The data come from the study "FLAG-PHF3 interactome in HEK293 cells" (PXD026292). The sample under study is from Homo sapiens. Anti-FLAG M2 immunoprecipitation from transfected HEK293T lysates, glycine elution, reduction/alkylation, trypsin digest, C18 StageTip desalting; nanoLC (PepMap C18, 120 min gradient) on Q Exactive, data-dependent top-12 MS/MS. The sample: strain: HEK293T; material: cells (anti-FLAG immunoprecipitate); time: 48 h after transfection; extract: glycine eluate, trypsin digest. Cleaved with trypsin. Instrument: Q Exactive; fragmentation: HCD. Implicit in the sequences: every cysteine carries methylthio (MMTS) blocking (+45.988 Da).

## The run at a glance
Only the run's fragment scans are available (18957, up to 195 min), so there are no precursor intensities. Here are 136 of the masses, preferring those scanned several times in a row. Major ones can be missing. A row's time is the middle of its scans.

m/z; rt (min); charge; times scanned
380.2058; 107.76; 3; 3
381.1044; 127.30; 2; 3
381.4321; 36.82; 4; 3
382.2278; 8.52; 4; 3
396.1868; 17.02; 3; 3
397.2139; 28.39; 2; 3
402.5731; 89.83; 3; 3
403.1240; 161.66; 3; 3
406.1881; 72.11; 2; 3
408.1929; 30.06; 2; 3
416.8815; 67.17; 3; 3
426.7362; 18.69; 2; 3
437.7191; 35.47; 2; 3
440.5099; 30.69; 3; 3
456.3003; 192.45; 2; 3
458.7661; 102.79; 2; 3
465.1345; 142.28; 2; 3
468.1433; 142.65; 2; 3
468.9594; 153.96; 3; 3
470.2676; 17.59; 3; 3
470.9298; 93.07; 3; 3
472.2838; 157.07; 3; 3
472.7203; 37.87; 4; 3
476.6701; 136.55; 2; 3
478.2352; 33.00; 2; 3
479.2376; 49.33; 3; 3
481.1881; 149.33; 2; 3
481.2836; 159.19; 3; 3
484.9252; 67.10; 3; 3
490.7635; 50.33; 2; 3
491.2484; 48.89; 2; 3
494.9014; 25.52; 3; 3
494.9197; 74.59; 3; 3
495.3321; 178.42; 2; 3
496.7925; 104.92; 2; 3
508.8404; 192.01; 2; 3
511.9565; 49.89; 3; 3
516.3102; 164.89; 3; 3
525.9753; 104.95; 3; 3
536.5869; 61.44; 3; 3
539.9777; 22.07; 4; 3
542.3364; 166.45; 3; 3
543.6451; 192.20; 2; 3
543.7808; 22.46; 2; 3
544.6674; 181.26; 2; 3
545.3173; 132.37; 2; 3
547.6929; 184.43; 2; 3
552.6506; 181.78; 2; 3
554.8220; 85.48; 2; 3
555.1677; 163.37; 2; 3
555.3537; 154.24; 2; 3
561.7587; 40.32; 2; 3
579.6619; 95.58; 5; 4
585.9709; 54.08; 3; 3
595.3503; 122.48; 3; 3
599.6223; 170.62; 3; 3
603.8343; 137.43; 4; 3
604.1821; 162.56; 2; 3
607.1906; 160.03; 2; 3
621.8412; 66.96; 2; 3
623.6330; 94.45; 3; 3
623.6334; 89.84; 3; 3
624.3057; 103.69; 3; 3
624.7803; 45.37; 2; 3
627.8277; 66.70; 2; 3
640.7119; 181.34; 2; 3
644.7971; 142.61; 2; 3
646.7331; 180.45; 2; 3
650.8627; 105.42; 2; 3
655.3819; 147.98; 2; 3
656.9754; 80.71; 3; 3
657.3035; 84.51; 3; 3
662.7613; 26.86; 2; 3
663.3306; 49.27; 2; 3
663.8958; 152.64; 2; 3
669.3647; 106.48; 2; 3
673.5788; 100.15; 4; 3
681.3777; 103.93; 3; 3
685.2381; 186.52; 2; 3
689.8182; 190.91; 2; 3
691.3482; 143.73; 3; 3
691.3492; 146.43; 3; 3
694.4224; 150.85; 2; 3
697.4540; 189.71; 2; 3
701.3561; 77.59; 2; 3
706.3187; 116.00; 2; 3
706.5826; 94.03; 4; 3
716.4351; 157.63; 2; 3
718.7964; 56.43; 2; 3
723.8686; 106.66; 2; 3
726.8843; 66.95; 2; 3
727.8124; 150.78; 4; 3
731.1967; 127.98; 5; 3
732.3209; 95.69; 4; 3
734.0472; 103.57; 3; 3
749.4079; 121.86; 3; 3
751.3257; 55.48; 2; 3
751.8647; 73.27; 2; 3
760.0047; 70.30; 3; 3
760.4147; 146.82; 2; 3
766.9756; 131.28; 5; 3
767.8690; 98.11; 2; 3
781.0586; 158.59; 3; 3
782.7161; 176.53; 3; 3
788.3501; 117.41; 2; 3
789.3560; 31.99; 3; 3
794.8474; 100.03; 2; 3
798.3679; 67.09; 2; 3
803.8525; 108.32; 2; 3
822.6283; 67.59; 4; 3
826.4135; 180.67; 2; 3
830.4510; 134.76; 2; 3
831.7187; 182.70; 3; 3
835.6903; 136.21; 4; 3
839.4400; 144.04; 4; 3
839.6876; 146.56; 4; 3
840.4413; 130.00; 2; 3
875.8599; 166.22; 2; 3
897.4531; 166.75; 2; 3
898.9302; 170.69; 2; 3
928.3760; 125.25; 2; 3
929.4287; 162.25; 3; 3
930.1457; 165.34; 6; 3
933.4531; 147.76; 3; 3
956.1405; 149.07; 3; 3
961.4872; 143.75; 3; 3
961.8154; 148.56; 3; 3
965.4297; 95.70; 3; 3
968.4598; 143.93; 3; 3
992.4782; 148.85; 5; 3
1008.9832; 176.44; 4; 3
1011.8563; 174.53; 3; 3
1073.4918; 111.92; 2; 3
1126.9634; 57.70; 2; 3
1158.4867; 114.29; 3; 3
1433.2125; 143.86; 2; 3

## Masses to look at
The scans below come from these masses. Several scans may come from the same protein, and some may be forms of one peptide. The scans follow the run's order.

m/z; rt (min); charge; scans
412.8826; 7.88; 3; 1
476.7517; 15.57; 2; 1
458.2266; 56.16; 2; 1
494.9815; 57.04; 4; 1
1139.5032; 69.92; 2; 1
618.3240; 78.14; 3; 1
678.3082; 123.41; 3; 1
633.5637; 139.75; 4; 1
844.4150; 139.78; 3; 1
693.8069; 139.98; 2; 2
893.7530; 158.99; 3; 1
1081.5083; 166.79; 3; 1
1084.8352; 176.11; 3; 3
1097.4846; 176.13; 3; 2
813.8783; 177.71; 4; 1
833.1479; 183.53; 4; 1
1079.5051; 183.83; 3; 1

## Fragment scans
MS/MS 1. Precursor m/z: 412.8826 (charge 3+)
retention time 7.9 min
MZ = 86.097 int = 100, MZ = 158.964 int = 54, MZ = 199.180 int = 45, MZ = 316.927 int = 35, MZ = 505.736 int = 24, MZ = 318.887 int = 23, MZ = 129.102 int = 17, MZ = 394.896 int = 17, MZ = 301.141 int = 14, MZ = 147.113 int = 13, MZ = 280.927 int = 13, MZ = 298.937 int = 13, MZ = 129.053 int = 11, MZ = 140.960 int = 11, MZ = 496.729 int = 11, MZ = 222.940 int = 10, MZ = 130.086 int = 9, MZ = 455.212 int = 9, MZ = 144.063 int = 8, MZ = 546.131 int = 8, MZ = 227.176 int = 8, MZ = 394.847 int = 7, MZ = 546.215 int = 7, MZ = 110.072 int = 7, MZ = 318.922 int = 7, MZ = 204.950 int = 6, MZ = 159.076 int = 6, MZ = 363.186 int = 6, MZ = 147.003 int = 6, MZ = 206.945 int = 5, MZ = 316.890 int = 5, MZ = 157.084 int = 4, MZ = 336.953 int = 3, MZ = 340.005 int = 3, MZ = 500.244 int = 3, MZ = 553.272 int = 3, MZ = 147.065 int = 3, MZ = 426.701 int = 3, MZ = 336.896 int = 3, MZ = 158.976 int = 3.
Likeliest peptide: IITGTNHHSEK
Probability correct: 99%
Next best: none in contention
Peaks accounted for:
147.113	y1 +K
363.186	y3 +SE
500.244	y4 +H
426.701	y7^2 +TNH
455.212	y8^2 +G
505.736	y9^2 +T
227.176	b2 +II
129.102	y1-H2O
130.086	y1-NH3
496.729	y9-H2O^2
553.272	y10-H2O^2
199.180	a2
159.076	internal TG
86.097	immonium L/I
110.072	immonium H

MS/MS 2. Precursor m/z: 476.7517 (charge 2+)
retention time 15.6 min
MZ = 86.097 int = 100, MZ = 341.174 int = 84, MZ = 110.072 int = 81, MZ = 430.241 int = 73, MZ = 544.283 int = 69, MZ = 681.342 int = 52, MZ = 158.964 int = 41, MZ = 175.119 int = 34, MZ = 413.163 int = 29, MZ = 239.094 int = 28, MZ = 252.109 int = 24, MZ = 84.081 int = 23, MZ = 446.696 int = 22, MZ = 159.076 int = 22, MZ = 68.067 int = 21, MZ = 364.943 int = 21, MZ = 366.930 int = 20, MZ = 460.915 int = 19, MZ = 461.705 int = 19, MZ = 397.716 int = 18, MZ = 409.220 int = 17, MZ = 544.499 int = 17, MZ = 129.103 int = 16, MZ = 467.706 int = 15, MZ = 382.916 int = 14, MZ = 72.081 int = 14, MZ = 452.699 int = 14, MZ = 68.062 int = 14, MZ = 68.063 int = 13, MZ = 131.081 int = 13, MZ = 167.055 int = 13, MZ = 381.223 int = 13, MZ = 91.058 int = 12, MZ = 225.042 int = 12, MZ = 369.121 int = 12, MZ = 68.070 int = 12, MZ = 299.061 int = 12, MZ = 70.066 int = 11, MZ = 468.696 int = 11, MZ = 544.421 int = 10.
Likeliest peptide: SAIHNPTGR
Probability correct: 99%
Next best: none in contention
Peaks accounted for:
175.119	y1 +R
430.241	y4 +PTG
544.283	y5 +N
681.342	y6 +H
341.174	y6^2
397.716	y7^2 +I
159.076	b2 +SA
409.220	b4 +IH
131.081	a2
381.223	a4
252.109	internal HN
70.066	immonium P
86.097	immonium L/I
110.072	immonium H

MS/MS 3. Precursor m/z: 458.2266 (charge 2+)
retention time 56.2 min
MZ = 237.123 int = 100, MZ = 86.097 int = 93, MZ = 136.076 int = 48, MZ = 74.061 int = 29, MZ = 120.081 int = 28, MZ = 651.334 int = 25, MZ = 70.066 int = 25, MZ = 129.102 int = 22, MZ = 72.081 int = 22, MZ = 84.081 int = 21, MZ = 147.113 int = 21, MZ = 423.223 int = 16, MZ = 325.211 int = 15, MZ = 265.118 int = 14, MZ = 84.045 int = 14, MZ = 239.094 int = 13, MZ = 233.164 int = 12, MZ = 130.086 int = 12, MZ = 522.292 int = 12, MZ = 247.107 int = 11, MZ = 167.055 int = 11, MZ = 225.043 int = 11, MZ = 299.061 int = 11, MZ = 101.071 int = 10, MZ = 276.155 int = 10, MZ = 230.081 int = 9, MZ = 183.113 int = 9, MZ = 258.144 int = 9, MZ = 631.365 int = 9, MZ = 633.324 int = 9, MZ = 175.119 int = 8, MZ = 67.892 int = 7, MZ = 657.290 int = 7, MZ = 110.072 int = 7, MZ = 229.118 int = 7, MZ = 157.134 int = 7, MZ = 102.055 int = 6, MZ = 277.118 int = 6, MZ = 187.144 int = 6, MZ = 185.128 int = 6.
Likeliest peptide: TYEVFEK
Probability correct: 99%
Next best: none in contention
Peaks accounted for:
147.113	y1 +K
276.155	y2 +E
423.223	y3 +F
522.292	y4 +V
651.334	y5 +E
265.118	b2 +TY
129.102	y1-H2O
130.086	y1-NH3
258.144	y2-H2O
633.324	y5-H2O
247.107	b2-H2O
74.061	a1
237.123	a2
229.118	internal EV
277.118	internal FE
72.081	immonium V
84.045	immonium E-H2O
84.081	immonium K-NH3
102.055	immonium E
120.081	immonium F
136.076	immonium Y

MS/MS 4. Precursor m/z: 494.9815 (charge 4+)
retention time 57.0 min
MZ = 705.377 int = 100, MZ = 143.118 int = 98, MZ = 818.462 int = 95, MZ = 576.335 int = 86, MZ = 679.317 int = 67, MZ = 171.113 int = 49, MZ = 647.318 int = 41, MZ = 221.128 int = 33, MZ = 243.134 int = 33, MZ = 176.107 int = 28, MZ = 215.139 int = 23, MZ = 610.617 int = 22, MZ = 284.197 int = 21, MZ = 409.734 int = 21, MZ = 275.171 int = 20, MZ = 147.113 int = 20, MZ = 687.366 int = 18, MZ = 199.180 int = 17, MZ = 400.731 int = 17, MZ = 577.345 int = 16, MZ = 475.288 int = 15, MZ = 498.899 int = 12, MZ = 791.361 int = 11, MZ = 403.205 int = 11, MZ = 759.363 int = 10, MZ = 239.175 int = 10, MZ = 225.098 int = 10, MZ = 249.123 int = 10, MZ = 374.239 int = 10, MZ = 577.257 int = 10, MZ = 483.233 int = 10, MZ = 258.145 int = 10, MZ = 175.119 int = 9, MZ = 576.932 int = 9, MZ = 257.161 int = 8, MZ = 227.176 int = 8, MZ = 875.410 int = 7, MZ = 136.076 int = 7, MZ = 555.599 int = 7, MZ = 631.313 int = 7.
Likeliest peptide: FTFSHPNRDPM(ox)IDNNR
Probability correct: 98%
Next best: none in contention
Peaks accounted for:
175.119	y1 +R
403.205	y3 +NN
631.313	y5 +ID
875.410	y7 +PM(ox)
679.317	y11^2
498.899	y12^3 +H
791.361	y13^2 +S
576.932	y14^3 +F
610.617	y15^3 +T
249.123	b2 +FT
483.233	b4 +FS
647.318	y11-CH4SO^2
759.363	y13-CH4SO^2
221.128	a2

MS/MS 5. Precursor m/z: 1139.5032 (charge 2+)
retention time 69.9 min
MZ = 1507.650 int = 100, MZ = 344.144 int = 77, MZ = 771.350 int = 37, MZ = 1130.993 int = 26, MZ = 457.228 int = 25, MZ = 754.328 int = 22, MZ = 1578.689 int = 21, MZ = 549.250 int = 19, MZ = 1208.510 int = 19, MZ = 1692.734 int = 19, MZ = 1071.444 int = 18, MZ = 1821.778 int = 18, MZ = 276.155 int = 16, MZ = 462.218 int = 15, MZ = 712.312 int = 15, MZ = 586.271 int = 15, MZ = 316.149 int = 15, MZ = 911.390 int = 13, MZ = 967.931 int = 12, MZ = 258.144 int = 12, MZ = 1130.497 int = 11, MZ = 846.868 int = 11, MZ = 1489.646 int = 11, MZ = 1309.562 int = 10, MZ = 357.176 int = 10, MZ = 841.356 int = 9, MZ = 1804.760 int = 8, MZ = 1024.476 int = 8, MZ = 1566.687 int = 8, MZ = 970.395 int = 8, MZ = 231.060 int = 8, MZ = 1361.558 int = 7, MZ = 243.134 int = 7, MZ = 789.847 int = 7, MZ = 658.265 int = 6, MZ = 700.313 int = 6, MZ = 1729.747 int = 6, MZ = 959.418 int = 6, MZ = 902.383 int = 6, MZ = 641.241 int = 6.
Likeliest peptide: DDIIENAPTTHTEEYSGEEK
Probability correct: 99%
Next best: none in contention
Peaks accounted for:
276.155	y2 +EK
462.218	y4 +GE
549.250	y5 +S
712.312	y6 +Y
841.356	y7 +E
970.395	y8 +E
1071.444	y9 +T
1208.510	y10 +H
1309.562	y11 +T
1507.650	y13 +PT
754.328	y13^2
1578.689	y14 +A
789.847	y14^2
1692.734	y15 +N
846.868	y15^2
1821.778	y16 +E
911.390	y16^2
967.931	y17^2 +I
1024.476	y18^2 +I
231.060	b2 +DD
344.144	b3 +I
457.228	b4 +I
586.271	b5 +E
700.313	b6 +N
771.350	b7 +A
1566.687	b14
1729.747	b15 +Y
258.144	y2-H2O
1489.646	y13-H2O
1804.760	y16-NH3
902.383	y16-H2O^2
959.418	y17-NH3^2
316.149	a3
1130.497	prec-H2O^2
1130.993	prec-NH3^2
243.134	internal IE
357.176	internal IEN

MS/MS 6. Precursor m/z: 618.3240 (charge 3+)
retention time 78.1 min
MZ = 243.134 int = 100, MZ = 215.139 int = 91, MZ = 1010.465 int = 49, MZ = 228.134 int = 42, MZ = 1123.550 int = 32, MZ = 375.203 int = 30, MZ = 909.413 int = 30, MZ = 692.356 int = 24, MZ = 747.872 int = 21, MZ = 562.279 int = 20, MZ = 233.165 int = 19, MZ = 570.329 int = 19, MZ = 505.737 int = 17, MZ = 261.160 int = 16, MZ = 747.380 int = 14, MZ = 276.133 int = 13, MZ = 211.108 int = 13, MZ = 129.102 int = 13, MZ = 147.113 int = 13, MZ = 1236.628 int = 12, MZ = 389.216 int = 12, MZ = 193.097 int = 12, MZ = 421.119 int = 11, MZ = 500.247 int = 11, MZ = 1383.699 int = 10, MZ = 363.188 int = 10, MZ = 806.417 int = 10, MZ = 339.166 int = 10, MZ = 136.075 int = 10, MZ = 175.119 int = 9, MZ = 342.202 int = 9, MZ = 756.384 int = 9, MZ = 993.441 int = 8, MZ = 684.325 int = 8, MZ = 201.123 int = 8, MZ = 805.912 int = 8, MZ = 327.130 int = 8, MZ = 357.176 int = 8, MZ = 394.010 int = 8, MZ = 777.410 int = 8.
Against scan 1, this peptide measures about 616.32 Da heavier. Shared peaks include scan 1's y1, y3, y4 and y9^2.
Likeliest peptide: LEVQFIITGTNHHSEK
Probability correct: 99%
Next best: none in contention
Peaks accounted for:
147.113	y1 +K
363.188	y3 +SE
500.247	y4 +H
909.413	y8
1010.465	y9 +T
505.737	y9^2
1123.550	y10 +I
562.279	y10^2
1236.628	y11 +I
1383.699	y12 +F
692.356	y12^2
756.384	y13^2 +Q
805.912	y14^2 +V
243.134	b2 +LE
342.202	b3 +V
129.102	y1-H2O
993.441	y9-NH3
747.380	y13-H2O^2
747.872	y13-NH3^2
215.139	a2
228.134	internal VQ
233.165	internal FI-CO
261.160	internal FI
276.133	internal QF
339.166	internal EVQ-H2O
357.176	internal EVQ
375.203	internal VQF
389.216	internal QFI
806.417	y14^2 isotope

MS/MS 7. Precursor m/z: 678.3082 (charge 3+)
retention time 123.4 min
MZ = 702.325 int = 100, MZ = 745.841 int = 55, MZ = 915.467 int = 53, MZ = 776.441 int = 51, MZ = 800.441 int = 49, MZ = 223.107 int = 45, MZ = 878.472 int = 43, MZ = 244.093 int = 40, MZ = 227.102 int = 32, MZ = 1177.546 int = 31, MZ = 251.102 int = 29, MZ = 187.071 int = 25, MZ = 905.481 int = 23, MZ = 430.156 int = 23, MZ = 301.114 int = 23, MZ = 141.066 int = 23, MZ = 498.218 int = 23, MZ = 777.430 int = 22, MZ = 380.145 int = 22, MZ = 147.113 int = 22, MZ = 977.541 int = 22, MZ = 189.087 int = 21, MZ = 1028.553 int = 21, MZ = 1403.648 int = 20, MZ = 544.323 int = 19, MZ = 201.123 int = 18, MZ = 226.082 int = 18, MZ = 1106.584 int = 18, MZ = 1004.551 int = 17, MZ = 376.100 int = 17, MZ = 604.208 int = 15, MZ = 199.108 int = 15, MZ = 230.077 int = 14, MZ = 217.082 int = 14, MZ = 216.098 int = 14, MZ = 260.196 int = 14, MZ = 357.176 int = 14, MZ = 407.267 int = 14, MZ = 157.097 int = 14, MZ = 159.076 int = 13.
Likeliest peptide: ADNELSPECLDGAQHFLK
Probability correct: 99%
Next best: none in contention
Peaks accounted for:
147.113	y1 +K
260.196	y2 +L
407.267	y3 +F
544.323	y4 +H
800.441	y7 +GAQ
915.467	y8 +D
1028.553	y9 +L
1177.546	y10 +C
1403.648	y12 +PE
702.325	y12^2
745.841	y13^2 +S
187.071	b2 +AD
301.114	b3 +N
430.156	b4 +E
159.076	a2
199.108	internal PE-CO
201.123	internal LS
216.098	internal NE-CO
226.082	internal NE-H2O
227.102	internal PE
230.077	internal DN
244.093	internal NE
357.176	internal NEL
376.100	internal PEC
604.208	internal PECLD

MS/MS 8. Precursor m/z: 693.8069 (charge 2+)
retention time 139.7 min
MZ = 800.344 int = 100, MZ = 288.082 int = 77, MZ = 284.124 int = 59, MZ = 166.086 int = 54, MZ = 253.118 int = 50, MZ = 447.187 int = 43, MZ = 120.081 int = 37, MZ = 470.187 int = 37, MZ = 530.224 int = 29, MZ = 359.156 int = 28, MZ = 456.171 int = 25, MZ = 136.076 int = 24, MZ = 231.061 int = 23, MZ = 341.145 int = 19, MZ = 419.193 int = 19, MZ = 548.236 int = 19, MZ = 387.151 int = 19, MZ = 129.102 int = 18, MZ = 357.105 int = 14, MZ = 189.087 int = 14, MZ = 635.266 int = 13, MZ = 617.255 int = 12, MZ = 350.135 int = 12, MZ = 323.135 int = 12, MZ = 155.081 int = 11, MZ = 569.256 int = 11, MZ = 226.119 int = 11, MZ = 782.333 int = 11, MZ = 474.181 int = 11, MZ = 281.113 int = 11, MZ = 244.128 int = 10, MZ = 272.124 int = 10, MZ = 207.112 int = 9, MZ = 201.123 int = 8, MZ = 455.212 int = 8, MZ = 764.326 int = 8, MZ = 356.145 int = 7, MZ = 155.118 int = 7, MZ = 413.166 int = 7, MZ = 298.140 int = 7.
Likeliest peptide: DDGVSIPGEYTSF
Probability correct: 99%
Next best: none in contention
Peaks accounted for:
166.086	y1 +F
253.118	y2 +S
800.344	y7
231.061	b2 +DD
288.082	b3 +G
387.151	b4 +V
474.181	b5 +S
782.333	y7-H2O
456.171	b5-H2O
569.256	b6-H2O
359.156	a4
155.081	internal PG
189.087	internal TS
201.123	internal SI
226.119	internal GVS-H2O
244.128	internal GVS
272.124	internal DGV
284.124	internal PGE
350.135	internal GEY
447.187	internal PGEY
548.236	internal PGEYT
635.266	internal PGEYTS
120.081	immonium F
136.076	immonium Y

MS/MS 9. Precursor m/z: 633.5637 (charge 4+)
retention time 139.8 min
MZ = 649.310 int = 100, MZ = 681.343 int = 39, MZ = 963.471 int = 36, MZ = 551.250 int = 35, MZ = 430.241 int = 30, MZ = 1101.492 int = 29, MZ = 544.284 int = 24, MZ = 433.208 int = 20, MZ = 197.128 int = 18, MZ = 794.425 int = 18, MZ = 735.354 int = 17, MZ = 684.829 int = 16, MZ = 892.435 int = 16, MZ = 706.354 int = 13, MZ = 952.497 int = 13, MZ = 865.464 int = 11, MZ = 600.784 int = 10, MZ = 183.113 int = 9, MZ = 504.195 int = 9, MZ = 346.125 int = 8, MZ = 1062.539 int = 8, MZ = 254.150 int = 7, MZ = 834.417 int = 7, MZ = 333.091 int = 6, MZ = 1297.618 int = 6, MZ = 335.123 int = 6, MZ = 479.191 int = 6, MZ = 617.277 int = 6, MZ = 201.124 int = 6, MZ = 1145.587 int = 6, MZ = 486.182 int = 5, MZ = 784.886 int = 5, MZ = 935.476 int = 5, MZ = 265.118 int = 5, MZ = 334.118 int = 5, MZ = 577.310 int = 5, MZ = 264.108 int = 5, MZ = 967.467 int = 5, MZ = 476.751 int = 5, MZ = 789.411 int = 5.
Compared with scan 2, this peptide measures about 1578.74 Da heavier. Recurring here: scan 2's y4, y5 and y6.
Likeliest peptide: KVWYEWAVTAPVCSAIHNPTGR
Probability correct: 99%
Next best: none in contention
Peaks accounted for:
430.241	y4
544.284	y5 +N
681.343	y6 +H
794.425	y7 +I
865.464	y8 +A
952.497	y9 +S
476.751	y9^2
1101.492	y10 +C
551.250	y10^2
600.784	y11^2 +V
1297.618	y12 +P
649.310	y12^2
433.208	y12^3
684.829	y13^2 +A
735.354	y14^2 +T
784.886	y15^2 +V
577.310	b4
706.354	b5 +E
892.435	b6 +W
963.471	b7 +A
1062.539	b8 +V
935.476	y9-NH3
1145.587	b9-H2O
183.113	internal VT-H2O
197.128	internal PV
201.124	internal VT
346.125	internal PVC
479.191	internal WYE
504.195	internal PVCSA
617.277	internal PVCSAI

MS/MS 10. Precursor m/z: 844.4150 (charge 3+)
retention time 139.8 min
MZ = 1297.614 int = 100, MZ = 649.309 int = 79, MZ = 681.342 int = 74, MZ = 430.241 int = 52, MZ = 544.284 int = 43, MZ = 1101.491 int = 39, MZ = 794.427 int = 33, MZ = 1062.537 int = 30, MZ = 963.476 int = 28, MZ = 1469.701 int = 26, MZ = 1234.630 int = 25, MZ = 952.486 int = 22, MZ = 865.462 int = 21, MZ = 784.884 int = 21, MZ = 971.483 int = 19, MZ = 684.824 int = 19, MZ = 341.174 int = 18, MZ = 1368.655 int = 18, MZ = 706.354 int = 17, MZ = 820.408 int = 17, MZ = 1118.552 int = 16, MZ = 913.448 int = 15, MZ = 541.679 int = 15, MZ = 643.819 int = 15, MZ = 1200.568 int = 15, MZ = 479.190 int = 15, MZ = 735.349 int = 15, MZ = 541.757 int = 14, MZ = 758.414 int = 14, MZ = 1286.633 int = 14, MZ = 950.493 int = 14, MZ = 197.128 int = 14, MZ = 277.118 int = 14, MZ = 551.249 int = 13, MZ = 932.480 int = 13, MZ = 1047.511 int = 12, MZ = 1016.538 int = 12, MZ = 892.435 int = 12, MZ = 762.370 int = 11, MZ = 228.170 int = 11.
The same neutral mass as scan 9, in a different charge state and at about the same time. The peaks in common include scan 9's y9, y10, y10^2, y12, y12^2, y13^2, y14^2 and y15^2.
Likeliest peptide: KVWYEWAVTAPVCSAIHNPTGR
Probability correct: 99%
Next best: none in contention
Peaks accounted for:
430.241	y4
544.284	y5 +N
681.342	y6 +H
341.174	y6^2
794.427	y7 +I
865.462	y8 +A
952.486	y9 +S
1101.491	y10 +C
551.249	y10^2
1200.568	y11 +V
1297.614	y12 +P
649.309	y12^2
1368.655	y13 +A
684.824	y13^2
1469.701	y14 +T
735.349	y14^2
784.884	y15^2 +V
820.408	y16^2 +A
913.448	y17^2 +W
228.170	b2 +KV
706.354	b5 +WYE
892.435	b6 +W
963.476	b7 +A
1062.537	b8 +V
1234.630	b10 +TA
197.128	internal PV
479.190	internal WYE

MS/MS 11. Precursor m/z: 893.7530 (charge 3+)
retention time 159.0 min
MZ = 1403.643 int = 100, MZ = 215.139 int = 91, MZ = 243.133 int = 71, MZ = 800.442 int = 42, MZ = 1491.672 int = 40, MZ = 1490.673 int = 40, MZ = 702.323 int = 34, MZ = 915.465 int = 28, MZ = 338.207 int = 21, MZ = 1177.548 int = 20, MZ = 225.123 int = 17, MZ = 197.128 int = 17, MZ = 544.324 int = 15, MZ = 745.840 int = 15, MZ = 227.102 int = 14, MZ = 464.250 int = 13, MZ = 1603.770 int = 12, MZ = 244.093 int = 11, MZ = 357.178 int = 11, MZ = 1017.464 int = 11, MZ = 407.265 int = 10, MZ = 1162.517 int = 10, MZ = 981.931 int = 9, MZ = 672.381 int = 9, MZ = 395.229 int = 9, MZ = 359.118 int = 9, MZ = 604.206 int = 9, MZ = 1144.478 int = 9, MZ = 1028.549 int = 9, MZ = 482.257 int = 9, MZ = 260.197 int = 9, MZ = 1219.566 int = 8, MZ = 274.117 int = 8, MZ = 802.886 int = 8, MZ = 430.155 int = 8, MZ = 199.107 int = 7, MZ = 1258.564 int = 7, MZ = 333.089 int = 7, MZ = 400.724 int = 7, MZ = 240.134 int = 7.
Against scan 7, this peptide measures about 646.33 Da heavier. Recurring here: that scan's y4, y7, y8, y9, y10, y12, y12^2 and y13^2.
Likeliest peptide: ELLGSFADNELSPECLDGAQHFLK
Probability correct: 99%
Next best: none in contention
Peaks accounted for:
260.197	y2 +LK
407.265	y3 +F
544.324	y4 +H
672.381	y5 +Q
800.442	y7 +GA
400.724	y7^2
915.465	y8 +D
1028.549	y9 +L
1177.548	y10 +C
1403.643	y12 +PE
702.323	y12^2
1490.673	y13 +S
745.840	y13^2
1603.770	y14 +L
1162.517	y21^2
243.133	b2 +EL
225.123	b2-H2O
338.207	b3-H2O
395.229	b4-H2O
482.257	b5-H2O
1258.564	b23-NH3^2
215.139	a2
199.107	internal PE-CO
227.102	internal PE
244.093	internal NE
357.178	internal NEL
359.118	internal DNE
430.155	internal ADNE
604.206	internal PECLD
1491.672	y13 isotope

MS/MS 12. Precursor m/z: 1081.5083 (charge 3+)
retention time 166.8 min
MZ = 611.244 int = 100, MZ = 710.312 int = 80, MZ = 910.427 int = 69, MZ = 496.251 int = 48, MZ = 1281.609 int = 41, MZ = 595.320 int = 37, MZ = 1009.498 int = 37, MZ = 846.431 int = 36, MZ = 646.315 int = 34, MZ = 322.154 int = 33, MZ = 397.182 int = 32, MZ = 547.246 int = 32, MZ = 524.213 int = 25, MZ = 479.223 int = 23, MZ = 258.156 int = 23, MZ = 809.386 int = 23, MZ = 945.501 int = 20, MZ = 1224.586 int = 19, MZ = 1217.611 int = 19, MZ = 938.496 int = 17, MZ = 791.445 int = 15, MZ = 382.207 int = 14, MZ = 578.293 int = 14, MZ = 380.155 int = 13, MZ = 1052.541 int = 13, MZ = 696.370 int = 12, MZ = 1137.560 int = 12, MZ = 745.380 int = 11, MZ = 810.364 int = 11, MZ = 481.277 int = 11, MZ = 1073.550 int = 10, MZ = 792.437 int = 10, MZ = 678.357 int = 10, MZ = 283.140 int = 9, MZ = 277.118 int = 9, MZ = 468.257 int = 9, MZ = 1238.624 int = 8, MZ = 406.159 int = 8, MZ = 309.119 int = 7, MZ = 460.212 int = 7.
Likeliest peptide: NPNAVVTLENWQFEEW(kyn)GSQVTVVSSDM(ox)R
Probability correct: 65%
Next best: NPNAVVTLENW(kyn)QFEEWGSQVTVVSSDM(ox)R - 15%
The doubt is over which residue is modified.
Fragments explained for the leading candidate:
322.154	y2 +M(ox)R
524.213	y4 +SD
611.244	y5 +S
710.312	y6 +V
809.386	y7 +V
910.427	y8 +T
1009.498	y9 +V
1137.560	y10 +Q
1224.586	y11 +S
1281.609	y12 +G
397.182	b4
496.251	b5 +V
595.320	b6 +V
696.370	b7 +T
938.496	b9 +LE
1052.541	b10 +N
1238.624	b11 +W
258.156	y2-CH4SO
460.212	y4-CH4SO
547.246	y5-CH4SO
646.315	y6-CH4SO
745.380	y7-CH4SO
846.431	y8-CH4SO
945.501	y9-CH4SO
1217.611	y12-CH4SO
309.119	b3-NH3
380.155	b4-NH3
479.223	b5-NH3
578.293	b6-NH3
678.357	b7-H2O
791.445	b8-H2O
468.257	a5
277.118	internal FE
283.140	internal PNA
382.207	internal PNAV
406.159	internal FEE
481.277	internal PNAVV

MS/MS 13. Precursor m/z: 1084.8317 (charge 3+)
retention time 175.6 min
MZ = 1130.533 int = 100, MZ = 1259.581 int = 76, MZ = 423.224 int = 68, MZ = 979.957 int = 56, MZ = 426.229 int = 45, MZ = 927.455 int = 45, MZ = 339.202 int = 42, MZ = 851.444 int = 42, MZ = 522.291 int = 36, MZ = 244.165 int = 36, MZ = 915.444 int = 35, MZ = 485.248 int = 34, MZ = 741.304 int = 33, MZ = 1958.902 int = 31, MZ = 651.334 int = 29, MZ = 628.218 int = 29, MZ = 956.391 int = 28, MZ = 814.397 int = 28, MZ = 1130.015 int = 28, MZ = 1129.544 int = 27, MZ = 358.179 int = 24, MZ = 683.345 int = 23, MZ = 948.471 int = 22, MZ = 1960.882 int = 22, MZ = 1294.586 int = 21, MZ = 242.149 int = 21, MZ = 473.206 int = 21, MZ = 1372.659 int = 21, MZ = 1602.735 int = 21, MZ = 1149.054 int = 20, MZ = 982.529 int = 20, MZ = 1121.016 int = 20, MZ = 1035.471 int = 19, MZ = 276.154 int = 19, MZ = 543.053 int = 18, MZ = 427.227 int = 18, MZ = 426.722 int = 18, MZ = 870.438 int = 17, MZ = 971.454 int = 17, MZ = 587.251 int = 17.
Relative to scan 3, the neutral mass is about 2337.03 Da heavier. Recurring here: that scan's y2, y3, y4 and y5.
Likeliest peptide: GYEDYLQSPLQPLM(ox)DNLESQTYEVFEK
Probability correct: 99%
Next best: none in contention
Peaks accounted for:
276.154	y2 +EK
423.224	y3 +F
522.291	y4 +V
651.334	y5 +E
814.397	y6 +Y
915.444	y7 +T
1130.533	y9 +SQ
1259.581	y10 +E
1372.659	y11 +L
1958.902	y16
979.957	y16^2
1149.054	y19^2 +PLQ
628.218	b5
741.304	b6 +L
956.391	b8 +QS
1294.586	b11 +PLQ
971.454	y16-NH3^2
1035.471	y17-NH3^2
242.149	internal LQ
339.202	internal PLQ
358.179	internal PLM(ox)
473.206	internal PLM(ox)D
587.251	internal PLM(ox)DN

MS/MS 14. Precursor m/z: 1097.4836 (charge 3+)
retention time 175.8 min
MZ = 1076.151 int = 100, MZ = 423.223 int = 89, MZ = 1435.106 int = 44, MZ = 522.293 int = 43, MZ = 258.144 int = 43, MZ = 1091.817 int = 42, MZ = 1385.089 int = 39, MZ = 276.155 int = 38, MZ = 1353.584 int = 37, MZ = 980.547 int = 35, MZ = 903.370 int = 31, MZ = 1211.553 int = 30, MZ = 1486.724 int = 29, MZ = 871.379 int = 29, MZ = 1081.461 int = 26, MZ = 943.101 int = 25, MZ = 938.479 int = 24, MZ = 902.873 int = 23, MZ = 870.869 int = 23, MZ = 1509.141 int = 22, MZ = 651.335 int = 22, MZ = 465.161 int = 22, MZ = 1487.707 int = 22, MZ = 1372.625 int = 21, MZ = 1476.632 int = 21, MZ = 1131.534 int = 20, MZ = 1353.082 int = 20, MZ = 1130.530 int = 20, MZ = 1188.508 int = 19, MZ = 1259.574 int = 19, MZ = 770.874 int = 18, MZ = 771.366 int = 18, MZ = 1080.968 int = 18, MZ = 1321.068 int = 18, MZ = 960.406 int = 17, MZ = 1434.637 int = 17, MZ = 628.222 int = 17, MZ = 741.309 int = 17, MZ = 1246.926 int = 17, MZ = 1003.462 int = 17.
Likeliest peptide: GYEDYLQSPLQPLM(ox)DNLESQTYEVFEK with a calcium ion in place of two protons (+37.947 Da) (unlocalised)
Probability correct: 40%
Next best: none in contention
Peaks accounted for:
276.155	y2 +EK
423.223	y3 +F
522.293	y4 +V
651.335	y5 +E
1130.530	y9
1259.574	y10 +E
1486.724	y12 +NL
1211.553	y20^2
465.161	b4
628.222	b5 +Y
741.309	b6 +L
258.144	y2-H2O
1487.707	b13-NH3
1076.151	prec-CH4SO^3
1091.817	prec-NH3^3
1131.534	y9 isotope

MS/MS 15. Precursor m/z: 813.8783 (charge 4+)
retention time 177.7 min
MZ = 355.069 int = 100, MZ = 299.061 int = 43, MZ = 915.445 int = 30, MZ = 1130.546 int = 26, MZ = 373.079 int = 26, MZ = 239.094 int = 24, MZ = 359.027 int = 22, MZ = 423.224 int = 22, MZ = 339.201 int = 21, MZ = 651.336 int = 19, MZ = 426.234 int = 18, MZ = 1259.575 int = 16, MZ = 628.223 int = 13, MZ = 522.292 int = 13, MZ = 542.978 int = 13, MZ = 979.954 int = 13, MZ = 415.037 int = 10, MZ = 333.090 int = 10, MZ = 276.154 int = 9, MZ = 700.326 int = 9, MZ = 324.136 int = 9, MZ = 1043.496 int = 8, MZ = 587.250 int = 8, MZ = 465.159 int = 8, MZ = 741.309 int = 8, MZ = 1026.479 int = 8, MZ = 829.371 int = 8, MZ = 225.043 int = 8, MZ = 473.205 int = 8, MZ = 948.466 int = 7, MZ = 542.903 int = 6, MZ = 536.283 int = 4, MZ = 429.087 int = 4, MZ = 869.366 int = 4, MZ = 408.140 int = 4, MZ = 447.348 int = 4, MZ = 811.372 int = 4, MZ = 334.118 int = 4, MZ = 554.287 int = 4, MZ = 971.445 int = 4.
The same neutral mass as scan 13, at another charge, but 2 min later. Shared peaks include that scan's y2, y3, y4, y5, y7, y9, y10 and y16^2.
Likeliest peptide: GYEDYLQSPLQPLM(ox)DNLESQTYEVFEK
Probability correct: 99%
Next best: none in contention
Peaks accounted for:
276.154	y2 +EK
423.224	y3 +F
522.292	y4 +V
651.336	y5 +E
915.445	y7 +TY
1043.496	y8 +Q
1130.546	y9 +S
1259.575	y10 +E
979.954	y16^2
465.159	b4
628.223	b5 +Y
741.309	b6 +L
869.366	b7 +Q
1026.479	y8-NH3
971.445	y16-NH3^2
339.201	internal PLQ
408.140	internal YED
426.234	internal LQSP
473.205	internal PLM(ox)D
587.250	internal PLM(ox)DN

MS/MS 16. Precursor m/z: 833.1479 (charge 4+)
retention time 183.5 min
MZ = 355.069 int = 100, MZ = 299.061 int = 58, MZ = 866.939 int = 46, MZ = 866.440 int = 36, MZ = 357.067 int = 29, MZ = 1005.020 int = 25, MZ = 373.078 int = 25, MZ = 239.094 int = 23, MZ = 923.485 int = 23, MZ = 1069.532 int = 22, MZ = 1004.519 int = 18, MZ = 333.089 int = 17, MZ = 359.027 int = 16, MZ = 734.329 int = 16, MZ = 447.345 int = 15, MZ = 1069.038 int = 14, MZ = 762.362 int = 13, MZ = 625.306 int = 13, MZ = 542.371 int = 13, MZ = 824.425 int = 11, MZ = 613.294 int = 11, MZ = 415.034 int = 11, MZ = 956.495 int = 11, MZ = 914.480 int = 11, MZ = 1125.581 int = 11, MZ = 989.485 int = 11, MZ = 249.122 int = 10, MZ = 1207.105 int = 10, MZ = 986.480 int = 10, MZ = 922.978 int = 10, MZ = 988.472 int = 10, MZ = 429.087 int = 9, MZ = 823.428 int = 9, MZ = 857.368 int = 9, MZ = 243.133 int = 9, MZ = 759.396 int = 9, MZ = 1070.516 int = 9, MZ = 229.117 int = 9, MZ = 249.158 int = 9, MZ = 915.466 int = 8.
Likeliest peptide: EFCSYLQYLEYLSQNRPPPNAYELFAK
Probability correct: 60%
Next best: none in contention
Peaks accounted for:
866.440	y15^2
922.978	y16^2 +L
1004.519	y17^2 +Y
1069.038	y18^2 +E
1125.581	y19^2 +L
1207.105	y20^2 +Y
823.428	y7-H2O
824.425	y7-NH3
914.480	y16-NH3^2
249.122	a2
866.939	y15^2 isotope
1005.020	y17^2 isotope
1069.532	y18^2 isotope

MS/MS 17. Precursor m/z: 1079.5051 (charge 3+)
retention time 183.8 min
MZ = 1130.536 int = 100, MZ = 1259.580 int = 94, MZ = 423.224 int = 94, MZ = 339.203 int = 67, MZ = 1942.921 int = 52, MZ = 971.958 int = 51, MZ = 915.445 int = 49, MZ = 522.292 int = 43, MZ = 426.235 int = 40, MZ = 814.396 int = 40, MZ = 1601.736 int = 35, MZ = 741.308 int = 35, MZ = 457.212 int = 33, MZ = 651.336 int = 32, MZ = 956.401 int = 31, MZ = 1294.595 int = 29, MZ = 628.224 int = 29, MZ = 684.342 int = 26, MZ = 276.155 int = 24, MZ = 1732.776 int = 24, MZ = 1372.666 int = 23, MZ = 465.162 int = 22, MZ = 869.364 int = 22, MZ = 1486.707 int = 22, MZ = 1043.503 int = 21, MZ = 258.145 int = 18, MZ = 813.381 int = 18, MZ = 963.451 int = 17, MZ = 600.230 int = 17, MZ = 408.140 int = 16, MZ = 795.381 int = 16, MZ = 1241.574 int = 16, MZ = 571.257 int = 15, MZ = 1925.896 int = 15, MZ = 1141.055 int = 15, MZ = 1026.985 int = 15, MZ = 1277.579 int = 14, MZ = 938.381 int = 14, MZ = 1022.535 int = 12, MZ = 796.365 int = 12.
Relative to scan 13, the neutral mass is about 15.98 Da lighter. Shared peaks include scan 13's y3, y4, y5, y6, y7, y9, y10 and y11. Shifted by that mass, divided by the ion's charge: scan 13's y16 to 1942.921, y16^2 to 971.958, y19^2 to 1141.055.
Likeliest peptide: GYEDYLQSPLQPLMDNLESQTYEVFEK
Probability correct: 99%
Next best: none in contention
Peaks accounted for:
276.155	y2 +EK
423.224	y3 +F
522.292	y4 +V
651.336	y5 +E
814.396	y6 +Y
915.445	y7 +T
1043.503	y8 +Q
1130.536	y9 +S
1259.580	y10 +E
1372.666	y11 +L
1486.707	y12 +N
1601.736	y13 +D
1732.776	y14 +M
1942.921	y16 +PL
971.958	y16^2
1141.055	y19^2 +PLQ
465.162	b4
628.224	b5 +Y
741.308	b6 +L
869.364	b7 +Q
956.401	b8 +S
1294.595	b11 +PLQ
258.145	y2-H2O
1241.574	y10-H2O
1925.896	y16-NH3
963.451	y16-NH3^2
1026.985	y17-H2O^2
938.381	b8-H2O
1277.579	b11-NH3
600.230	a5
339.203	internal PLQ
408.140	internal YED
426.235	internal LQSP
457.212	internal PLMD
571.257	internal PLMDN
684.342	internal PLMDNL

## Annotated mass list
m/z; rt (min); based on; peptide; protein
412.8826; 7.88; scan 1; IITGTNHHSEK; PRMT5
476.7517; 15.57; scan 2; SAIHNPTGR; PRMT5
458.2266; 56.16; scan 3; TYEVFEK; PRMT5
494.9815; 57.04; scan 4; FTFSHPNRDPM(ox)IDNNR; PRMT5
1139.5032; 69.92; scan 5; DDIIENAPTTHTEEYSGEEK; PRMT5
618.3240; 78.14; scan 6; LEVQFIITGTNHHSEK; PRMT5
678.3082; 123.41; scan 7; ADNELSPECLDGAQHFLK; PRMT5
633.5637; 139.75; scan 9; KVWYEWAVTAPVCSAIHNPTGR; PRMT5
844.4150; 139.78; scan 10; KVWYEWAVTAPVCSAIHNPTGR; PRMT5
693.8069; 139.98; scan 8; DDGVSIPGEYTSF; PRMT5
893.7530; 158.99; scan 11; ELLGSFADNELSPECLDGAQHFLK; PRMT5
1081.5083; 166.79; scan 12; NPNAVVTLENWQFEEW(kyn)GSQVTVVSSDM(ox)R (site uncertain); PRMT5
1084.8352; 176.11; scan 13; GYEDYLQSPLQPLM(ox)DNLESQTYEVFEK; PRMT5
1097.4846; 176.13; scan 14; GYEDYLQSPLQPLM(ox)DNLESQTYEVFEK + a calcium ion in place of two protons (+37.947 Da) (site open) (only a guess); PRMT5, if the peptide is right
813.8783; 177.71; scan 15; GYEDYLQSPLQPLM(ox)DNLESQTYEVFEK; PRMT5
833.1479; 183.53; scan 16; EFCSYLQYLEYLSQNRPPPNAYELFAK (uncertain); PRMT5, if the peptide is right
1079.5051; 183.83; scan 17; GYEDYLQSPLQPLMDNLESQTYEVFEK; PRMT5

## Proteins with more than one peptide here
- Scans 1, 2, 3, 4, 5, 6, 7, 8, 9, 10, 11, 12, 13, 15 and 17: 12 peptides of Protein arginine N-methyltransferase 5 (PRMT5, O14744). These scans cover residues 165-184, 260-275, 303-329, 394-421, 435-471, 519-534 and 610-631 of its 637 residues. Scans 14 and 16 may belong here too.